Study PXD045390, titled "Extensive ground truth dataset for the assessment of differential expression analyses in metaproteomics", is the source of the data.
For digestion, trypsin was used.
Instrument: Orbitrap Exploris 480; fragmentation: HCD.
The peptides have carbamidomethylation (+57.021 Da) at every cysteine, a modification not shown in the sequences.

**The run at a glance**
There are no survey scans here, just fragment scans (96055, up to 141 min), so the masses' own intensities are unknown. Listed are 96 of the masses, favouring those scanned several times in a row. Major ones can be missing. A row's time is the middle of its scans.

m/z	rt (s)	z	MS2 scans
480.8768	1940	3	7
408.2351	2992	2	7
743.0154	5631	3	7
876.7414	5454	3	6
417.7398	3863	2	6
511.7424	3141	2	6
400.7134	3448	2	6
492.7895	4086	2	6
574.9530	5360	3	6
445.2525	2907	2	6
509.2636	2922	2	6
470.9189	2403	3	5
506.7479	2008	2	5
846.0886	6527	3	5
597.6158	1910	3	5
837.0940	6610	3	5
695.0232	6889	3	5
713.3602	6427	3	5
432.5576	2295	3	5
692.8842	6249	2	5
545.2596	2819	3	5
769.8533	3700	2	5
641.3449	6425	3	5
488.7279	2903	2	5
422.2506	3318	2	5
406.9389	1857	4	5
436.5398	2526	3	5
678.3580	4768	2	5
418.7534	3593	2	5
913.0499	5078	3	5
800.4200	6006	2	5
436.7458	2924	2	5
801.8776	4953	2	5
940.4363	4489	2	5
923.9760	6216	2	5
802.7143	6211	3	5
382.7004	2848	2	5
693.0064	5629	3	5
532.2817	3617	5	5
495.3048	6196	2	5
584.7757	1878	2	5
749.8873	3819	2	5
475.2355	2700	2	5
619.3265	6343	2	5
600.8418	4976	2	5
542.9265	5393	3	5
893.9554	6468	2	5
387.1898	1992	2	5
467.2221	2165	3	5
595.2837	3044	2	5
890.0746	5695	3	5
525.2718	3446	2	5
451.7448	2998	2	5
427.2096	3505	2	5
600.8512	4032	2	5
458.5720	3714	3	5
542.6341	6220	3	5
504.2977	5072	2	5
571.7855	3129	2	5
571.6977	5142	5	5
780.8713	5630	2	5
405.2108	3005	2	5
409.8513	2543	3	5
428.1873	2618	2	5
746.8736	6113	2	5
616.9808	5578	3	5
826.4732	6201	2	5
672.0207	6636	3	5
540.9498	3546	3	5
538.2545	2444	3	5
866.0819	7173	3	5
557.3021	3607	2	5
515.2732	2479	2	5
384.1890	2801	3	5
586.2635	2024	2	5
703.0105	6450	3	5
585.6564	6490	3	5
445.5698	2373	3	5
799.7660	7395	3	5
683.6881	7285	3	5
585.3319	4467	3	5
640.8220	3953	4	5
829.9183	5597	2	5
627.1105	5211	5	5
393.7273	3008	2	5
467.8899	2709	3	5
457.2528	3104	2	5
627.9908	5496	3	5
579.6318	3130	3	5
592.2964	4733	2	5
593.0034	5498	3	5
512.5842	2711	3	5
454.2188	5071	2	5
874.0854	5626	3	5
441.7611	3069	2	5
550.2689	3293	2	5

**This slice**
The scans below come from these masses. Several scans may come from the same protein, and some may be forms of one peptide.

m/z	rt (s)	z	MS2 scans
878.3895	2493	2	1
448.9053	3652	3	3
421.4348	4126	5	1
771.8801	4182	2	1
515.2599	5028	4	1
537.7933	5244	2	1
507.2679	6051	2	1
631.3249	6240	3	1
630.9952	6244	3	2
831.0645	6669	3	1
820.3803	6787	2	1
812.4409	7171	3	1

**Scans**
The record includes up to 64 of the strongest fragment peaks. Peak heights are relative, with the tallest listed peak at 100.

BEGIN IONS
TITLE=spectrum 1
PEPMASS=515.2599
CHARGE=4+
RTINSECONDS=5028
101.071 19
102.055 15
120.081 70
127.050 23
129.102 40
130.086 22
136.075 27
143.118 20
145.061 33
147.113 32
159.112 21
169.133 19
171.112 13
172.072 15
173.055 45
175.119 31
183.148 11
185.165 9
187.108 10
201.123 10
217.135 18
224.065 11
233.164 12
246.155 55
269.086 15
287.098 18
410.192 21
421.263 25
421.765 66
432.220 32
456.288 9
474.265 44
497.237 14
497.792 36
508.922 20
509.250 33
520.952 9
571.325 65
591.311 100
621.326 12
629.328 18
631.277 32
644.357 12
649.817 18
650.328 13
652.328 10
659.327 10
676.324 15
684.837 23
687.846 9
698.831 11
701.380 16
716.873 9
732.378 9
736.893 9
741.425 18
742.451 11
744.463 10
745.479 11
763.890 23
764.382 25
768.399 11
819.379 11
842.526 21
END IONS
Fragment assignments: 175.119: y1, 246.155: y2, 432.220: y4, 741.425: y7, 497.792: y9^2, 571.325: y10^2, 591.311: y15^3, 629.328: y16^3, 173.055: b2, 287.098: b3, 269.086: b3-H2O, 145.061: a2, 102.055: imm(E), 120.081: imm(F)
Likeliest peptide: DGNPDRFDFPRPLVGEAR (prob. 99%)
Source protein: tRNA N6-adenosine threonylcarbamoyltransferase (tsaD, Q1MAQ8, Rhizobium johnstonii)

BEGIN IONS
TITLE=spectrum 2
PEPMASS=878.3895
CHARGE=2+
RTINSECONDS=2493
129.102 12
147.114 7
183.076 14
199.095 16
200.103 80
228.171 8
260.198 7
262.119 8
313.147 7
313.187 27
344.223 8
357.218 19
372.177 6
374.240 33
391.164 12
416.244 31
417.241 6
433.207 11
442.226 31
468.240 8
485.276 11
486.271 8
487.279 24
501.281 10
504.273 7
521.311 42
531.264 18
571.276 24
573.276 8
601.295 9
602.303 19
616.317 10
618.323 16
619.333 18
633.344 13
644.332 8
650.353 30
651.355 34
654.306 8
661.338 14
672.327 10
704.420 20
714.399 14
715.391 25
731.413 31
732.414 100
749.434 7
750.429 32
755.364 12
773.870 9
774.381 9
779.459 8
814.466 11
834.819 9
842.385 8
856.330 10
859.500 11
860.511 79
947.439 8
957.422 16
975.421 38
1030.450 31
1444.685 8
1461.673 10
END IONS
Fragment assignments: -
Likeliest peptide: no peptide assigned

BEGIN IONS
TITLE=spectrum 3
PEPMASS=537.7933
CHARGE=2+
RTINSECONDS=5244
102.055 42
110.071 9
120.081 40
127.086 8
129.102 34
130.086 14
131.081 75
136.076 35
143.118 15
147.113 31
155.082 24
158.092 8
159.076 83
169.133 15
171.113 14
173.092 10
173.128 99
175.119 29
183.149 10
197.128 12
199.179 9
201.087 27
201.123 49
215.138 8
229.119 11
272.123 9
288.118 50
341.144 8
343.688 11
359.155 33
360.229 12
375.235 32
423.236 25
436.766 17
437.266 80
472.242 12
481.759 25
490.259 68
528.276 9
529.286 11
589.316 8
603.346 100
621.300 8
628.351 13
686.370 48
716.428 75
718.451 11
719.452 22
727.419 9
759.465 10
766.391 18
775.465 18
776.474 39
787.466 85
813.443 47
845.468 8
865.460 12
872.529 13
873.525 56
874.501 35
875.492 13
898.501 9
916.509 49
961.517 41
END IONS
Fragment assignments: 175.119: y1, 375.235: y3, 490.259: y4, 603.346: y5, 716.428: y6, 787.466: y7, 916.509: y8, 159.076: b2, 288.118: b3, 359.155: b4, 472.242: b5, 158.092: y1-NH3, 898.501: y8-H2O, 341.144: b4-H2O, 131.081: a2, 272.123: internal AEA, 102.055: imm(E)
Likeliest peptide: SAEALLDSLR (prob. 99%)
Source protein: Uncharacterized protein (RL1527, Q1MJ38, Rhizobium johnstonii)

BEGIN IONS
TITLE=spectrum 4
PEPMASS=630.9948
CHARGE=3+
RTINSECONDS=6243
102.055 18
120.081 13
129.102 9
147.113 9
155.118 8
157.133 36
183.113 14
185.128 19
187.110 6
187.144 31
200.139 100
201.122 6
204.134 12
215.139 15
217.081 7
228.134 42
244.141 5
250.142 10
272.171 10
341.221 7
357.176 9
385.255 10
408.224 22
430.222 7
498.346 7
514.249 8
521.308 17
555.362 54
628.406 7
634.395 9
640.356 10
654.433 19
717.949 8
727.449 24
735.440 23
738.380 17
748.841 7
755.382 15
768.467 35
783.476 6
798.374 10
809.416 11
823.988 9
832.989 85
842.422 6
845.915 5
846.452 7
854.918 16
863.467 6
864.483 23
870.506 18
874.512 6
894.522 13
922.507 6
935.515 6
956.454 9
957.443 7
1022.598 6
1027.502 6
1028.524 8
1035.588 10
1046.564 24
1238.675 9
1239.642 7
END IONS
Fragment assignments: 147.113: y1, 204.134: y2, 408.224: y4, 521.308: y5, 634.395: y6, 735.440: y7, 864.483: y8, 935.515: y9, 244.141: b2, 430.222: b3, 640.356: b5, 755.382: b6, 842.422: b7, 956.454: b8, 1027.502: b9, 514.249: b9^2, 129.102: y1-H2O, 187.110: y2-NH3, 102.055: imm(E), 120.081: imm(F)
Likeliest peptide: SRWPLDSNAETLIGFGK (prob. 99%)
Source protein: tRNA N6-adenosine threonylcarbamoyltransferase (tsaD, Q1MAQ8, Rhizobium johnstonii)
Likely also present: NLETVRPIVSEVGLLPR (3+), giving 228.134: b2, 272.171: y2, 357.176: b3, 385.255: y3, 555.362: y5, 654.433: y6, 783.476: y7, 870.506: y8, 1022.598: b9, 1238.675: b11

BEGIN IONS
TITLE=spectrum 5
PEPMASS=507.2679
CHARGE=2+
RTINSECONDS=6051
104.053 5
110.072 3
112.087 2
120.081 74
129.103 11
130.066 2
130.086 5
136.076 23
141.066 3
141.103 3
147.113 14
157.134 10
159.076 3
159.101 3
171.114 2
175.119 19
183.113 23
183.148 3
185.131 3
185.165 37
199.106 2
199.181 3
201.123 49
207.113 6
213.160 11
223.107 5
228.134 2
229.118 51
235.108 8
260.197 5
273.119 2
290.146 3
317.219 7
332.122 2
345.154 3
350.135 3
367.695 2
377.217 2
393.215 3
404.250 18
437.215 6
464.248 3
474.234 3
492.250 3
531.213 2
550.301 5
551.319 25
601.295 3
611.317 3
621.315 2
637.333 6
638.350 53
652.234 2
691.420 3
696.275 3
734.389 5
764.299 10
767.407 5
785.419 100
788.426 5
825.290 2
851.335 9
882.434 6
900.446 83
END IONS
Fragment assignments: 147.113: y1, 260.197: y2, 317.219: y3, 404.250: y4, 551.319: y5, 638.350: y6, 785.419: y7, 393.215: y7^2, 900.446: y8, 229.118: b2, 129.103: y1-H2O, 130.086: y1-NH3, 767.407: y7-H2O, 882.434: y8-H2O, 201.123: a2, 171.114: internal GL, 207.113: internal FS-CO, 235.108: internal FS, 332.122: internal DFS-H2O, 350.135: internal DFS, 120.081: imm(F)
Likeliest peptide: LDFSFSGLK (prob. 99%)
Source protein: tRNA N6-adenosine threonylcarbamoyltransferase (tsaD, Q1MAQ8, Rhizobium johnstonii)

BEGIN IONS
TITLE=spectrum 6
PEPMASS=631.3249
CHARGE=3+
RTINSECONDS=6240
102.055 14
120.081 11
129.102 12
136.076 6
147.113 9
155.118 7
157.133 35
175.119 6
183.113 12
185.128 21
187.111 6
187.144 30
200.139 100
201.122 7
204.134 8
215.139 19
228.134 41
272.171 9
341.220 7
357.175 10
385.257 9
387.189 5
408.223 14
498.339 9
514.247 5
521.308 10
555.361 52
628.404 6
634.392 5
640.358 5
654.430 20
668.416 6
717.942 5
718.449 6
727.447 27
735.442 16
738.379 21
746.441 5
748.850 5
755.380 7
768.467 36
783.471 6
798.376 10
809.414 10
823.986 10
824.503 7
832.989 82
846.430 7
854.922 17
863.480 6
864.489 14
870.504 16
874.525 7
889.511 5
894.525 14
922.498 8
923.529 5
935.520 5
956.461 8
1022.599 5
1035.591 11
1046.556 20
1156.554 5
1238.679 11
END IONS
Fragment assignments: 147.113: y1, 204.134: y2, 408.223: y4, 521.308: y5, 634.392: y6, 735.442: y7, 864.489: y8, 935.520: y9, 640.358: b5, 755.380: b6, 956.461: b8, 514.247: b9^2, 1156.554: b10, 129.102: y1-H2O, 187.111: y2-NH3, 102.055: imm(E), 120.081: imm(F)
Likeliest peptide: SRWPLDSNAETLIGFGK with an M+1 precursor (prob. 90%)
Source protein: tRNA N6-adenosine threonylcarbamoyltransferase (tsaD, Q1MAQ8, Rhizobium johnstonii)

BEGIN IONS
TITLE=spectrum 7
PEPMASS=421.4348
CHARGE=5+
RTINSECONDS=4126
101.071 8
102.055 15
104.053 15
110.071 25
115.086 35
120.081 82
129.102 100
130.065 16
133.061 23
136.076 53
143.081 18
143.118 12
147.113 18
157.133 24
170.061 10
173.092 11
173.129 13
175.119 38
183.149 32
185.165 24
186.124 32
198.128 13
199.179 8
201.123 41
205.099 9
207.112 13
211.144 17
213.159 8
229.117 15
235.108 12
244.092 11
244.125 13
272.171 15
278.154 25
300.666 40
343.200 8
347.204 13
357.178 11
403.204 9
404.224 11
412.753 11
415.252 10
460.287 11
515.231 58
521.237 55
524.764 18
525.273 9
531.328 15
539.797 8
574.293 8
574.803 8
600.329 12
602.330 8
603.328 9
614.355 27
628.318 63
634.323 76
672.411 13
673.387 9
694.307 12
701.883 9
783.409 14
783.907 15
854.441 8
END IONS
Fragment assignments: 175.119: y1, 347.204: y3, 460.287: y4, 531.328: y5, 854.441: y8, 701.883: y13^2, 783.409: y14^2, 143.081: b2, 115.086: a2, 102.055: imm(E), 110.071: imm(H), 136.076: imm(Y), 783.907: y14^2 iso1
Likeliest peptide: AAGKPLYAINHLEGHALTAR (prob. 90%)
Source protein: tRNA N6-adenosine threonylcarbamoyltransferase (tsaD, Q1MAQ8, Rhizobium johnstonii)

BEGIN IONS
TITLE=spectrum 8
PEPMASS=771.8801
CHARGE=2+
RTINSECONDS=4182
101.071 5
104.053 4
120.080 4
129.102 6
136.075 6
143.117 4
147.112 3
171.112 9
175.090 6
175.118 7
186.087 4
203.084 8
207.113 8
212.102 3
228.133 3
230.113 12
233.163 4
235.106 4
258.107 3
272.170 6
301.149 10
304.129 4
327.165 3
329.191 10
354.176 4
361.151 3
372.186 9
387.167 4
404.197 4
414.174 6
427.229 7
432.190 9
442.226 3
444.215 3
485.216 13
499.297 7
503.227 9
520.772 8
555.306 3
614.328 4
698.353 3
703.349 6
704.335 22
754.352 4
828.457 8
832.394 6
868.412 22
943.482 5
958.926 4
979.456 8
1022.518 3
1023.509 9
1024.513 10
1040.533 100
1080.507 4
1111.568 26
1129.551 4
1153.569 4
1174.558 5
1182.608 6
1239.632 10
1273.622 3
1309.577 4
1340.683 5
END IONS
Fragment assignments: 175.118: y1, 272.170: y2, 499.297: y4, 614.328: y5, 828.457: y7, 943.482: y8, 1040.533: y9, 520.772: y9^2, 1111.568: y10, 1182.608: y11, 1239.632: y12, 1340.683: y13, 203.084: b2, 304.129: b3, 361.151: b4, 432.190: b5, 503.227: b6, 1022.518: y9-H2O, 1023.509: y9-NH3, 414.174: b5-H2O, 485.216: b6-H2O, 175.090: a2, 404.197: a5, 212.102: internal ATG-H2O, 228.133: internal VQ, 230.113: internal ATG, 301.149: internal ATGA, 101.071: imm(Q), 104.053: imm(M), 1024.513: y9-NH3 iso1
Likeliest peptide: MATGAAPDTLDVQPR (prob. 99%)
Source protein: tRNA N6-adenosine threonylcarbamoyltransferase (tsaD, Q1MAQ8, Rhizobium johnstonii)

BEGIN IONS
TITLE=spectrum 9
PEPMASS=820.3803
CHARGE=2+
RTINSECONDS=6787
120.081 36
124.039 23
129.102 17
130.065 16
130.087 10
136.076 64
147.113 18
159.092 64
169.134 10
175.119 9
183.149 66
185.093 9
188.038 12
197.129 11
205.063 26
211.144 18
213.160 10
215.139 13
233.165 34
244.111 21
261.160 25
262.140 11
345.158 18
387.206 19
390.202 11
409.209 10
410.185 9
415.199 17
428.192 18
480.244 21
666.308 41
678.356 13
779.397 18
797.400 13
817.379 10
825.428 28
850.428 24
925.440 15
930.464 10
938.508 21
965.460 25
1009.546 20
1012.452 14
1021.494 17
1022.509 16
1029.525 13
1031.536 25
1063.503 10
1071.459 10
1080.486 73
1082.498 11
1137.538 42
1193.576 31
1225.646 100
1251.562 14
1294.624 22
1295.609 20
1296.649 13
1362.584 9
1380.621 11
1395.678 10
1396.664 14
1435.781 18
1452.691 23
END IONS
Fragment assignments: 147.113: y1, 262.140: y2, 409.209: y3, 480.244: y4, 666.308: y6, 779.397: y7, 390.202: y7^2, 850.428: y8, 965.460: y9, 1080.486: y10, 1193.576: y11, 1294.624: y12, 1395.678: y13, 1452.691: y14, 244.111: b2, 345.158: b3, 129.102: y1-H2O, 130.087: y1-NH3, 428.192: b4-H2O, 120.081: imm(F), 159.092: imm(W)
Likeliest peptide: WGTTIDDALGEAFDK with an M+1 precursor (prob. 90%)
Source protein: tRNA N6-adenosine threonylcarbamoyltransferase (tsaD, Q1MAQ8, Rhizobium johnstonii)

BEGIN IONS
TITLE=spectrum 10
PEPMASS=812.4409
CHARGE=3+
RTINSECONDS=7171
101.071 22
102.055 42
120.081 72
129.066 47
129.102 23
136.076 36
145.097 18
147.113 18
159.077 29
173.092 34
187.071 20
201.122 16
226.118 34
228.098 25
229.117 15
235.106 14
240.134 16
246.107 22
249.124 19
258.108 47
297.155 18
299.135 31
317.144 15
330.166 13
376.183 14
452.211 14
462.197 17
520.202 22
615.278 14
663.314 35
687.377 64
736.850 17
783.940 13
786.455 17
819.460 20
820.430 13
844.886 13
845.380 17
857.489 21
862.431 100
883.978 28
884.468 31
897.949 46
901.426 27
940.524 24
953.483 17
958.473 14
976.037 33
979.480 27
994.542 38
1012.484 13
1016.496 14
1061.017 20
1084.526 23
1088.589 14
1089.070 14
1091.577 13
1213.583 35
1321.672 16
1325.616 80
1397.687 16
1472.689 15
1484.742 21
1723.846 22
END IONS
Fragment assignments: 687.377: y7, 786.455: y8, 857.489: y9, 994.542: y10, 783.940: y15^2, 819.460: y16^2, 883.978: y17^2, 940.524: y18^2, 976.037: y19^2, 1088.589: y21^2, 173.092: b2, 1016.496: b10, 145.097: a2, 297.155: internal PQA, 101.071: imm(Q), 102.055: imm(E), 120.081: imm(F)
Likeliest peptide: TASPQALEAFLAQIHAVPGVTGTR (prob. 99%)
Source protein: AsnC family transcriptional regulator (RL0350A, Q1MMG1, Rhizobium johnstonii)
Likely also present: TGSAYYAPAASAIEMAESYLKDK (3+), giving 147.113: y1, 159.077: b2, 246.107: b3, 317.144: b4, 1084.526: y9, 1213.583: y10, 1397.687: y12, 1723.846: y16

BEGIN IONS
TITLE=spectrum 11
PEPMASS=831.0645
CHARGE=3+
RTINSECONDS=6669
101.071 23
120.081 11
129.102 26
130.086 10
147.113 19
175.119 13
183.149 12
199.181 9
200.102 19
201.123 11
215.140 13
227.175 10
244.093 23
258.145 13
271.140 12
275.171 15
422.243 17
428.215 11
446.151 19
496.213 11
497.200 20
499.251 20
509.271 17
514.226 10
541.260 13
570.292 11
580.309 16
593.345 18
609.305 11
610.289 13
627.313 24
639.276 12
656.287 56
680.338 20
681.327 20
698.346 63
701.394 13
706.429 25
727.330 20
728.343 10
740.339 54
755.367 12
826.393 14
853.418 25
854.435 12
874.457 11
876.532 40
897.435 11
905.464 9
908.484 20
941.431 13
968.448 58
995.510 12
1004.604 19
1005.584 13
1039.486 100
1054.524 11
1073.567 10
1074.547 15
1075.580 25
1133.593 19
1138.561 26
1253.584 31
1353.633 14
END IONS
Fragment assignments: 147.113: y1, 275.171: y2, 422.243: y3, 509.271: y4, 580.309: y5, 740.339: y6, 853.418: y7, 968.448: y8, 1039.486: y9, 1138.561: y10, 1253.584: y11, 200.102: b2, 271.140: b3, 514.226: b5, 627.313: b6, 698.346: b7, 908.484: b9, 995.510: b10, 1353.633: b13, 129.102: y1-H2O, 130.086: y1-NH3, 258.145: y2-NH3, 496.213: b5-H2O, 497.200: b5-NH3, 609.305: b6-H2O, 610.289: b6-NH3, 680.338: b7-H2O, 681.327: b7-NH3, 101.071: a1, 201.123: internal LS, 244.093: internal QD, 428.215: internal AQDI, 446.151: internal SDQD, 541.260: internal PLSDQ, 656.287: internal PLSDQD, 120.081: imm(F)
Likeliest peptide: QAAQDIAPLSDQDVADICASFQK (prob. 65%) / QAAQDIAPISDQDVADICASFQK (prob. 35%)
Source protein: tRNA N6-adenosine threonylcarbamoyltransferase (tsaD, Q1MAQ8, Rhizobium johnstonii)

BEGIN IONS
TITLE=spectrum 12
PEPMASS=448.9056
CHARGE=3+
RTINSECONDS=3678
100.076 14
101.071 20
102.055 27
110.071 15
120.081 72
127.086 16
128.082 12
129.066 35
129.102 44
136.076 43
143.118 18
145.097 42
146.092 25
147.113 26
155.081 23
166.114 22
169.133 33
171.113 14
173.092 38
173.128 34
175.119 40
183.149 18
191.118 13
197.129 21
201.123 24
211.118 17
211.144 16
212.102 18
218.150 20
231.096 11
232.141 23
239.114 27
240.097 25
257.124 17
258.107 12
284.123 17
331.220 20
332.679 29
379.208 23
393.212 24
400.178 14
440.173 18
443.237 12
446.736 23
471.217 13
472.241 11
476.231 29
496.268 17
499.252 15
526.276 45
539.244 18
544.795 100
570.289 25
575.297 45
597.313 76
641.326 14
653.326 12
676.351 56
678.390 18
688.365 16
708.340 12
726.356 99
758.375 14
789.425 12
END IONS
Fragment assignments: 175.119: y1, 331.220: y2, 166.114: y2^2, 332.679: y5^2, 446.736: y7^2, 496.268: y8^2, 544.795: y9^2, 257.124: b2, 239.114: b2-H2O, 240.097: b2-NH3, 101.071: a1, 120.081: imm(F)
Likeliest peptide: QQPVIDAFDRR (prob. 90%)
Source protein: AsnC family transcriptional regulator (RL0350A, Q1MMG1, Rhizobium johnstonii)
Likely also present: ATEAFFGR (2+), giving 173.092: b2, 232.141: y2, 379.208: y3, 526.276: y4, 597.313: y5, 726.356: y6

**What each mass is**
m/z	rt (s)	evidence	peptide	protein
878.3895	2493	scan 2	unknown	-
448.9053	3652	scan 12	QQPVIDAFDRR	AsnC family transcriptional regulator (Q1MMG1)
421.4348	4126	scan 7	AAGKPLYAINHLEGHALTAR	tsaD
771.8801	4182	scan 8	MATGAAPDTLDVQPR	tsaD
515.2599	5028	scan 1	DGNPDRFDFPRPLVGEAR	tsaD
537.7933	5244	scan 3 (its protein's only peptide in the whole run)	SAEALLDSLR	Uncharacterized protein (Q1MJ38) (rests on one peptide)
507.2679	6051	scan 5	LDFSFSGLK	tsaD
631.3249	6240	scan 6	SRWPLDSNAETLIGFGK with an M+1 precursor	tsaD
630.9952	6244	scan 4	SRWPLDSNAETLIGFGK	tsaD
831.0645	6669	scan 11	QAAQDIAPLSDQDVADICASFQK (I or L uncertain)	tsaD
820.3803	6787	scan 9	WGTTIDDALGEAFDK with an M+1 precursor	tsaD
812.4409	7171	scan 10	TASPQALEAFLAQIHAVPGVTGTR	AsnC family transcriptional regulator (Q1MMG1)

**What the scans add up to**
- Scans 1, 4, 5, 6, 7, 8, 9 and 11: 7 peptides of tRNA N6-adenosine threonylcarbamoyltransferase (tsaD, Q1MAQ8, Rhizobium johnstonii). These scans cover residues 109-128, 161-175, 196-222, 227-249 and 329-360 of its 365 residues.
- Scans 10 and 12: 2 peptides of AsnC family transcriptional regulator (RL0350A, Q1MMG1, Rhizobium johnstonii). These scans cover residues 32-42 and 142-165 of its 193 residues.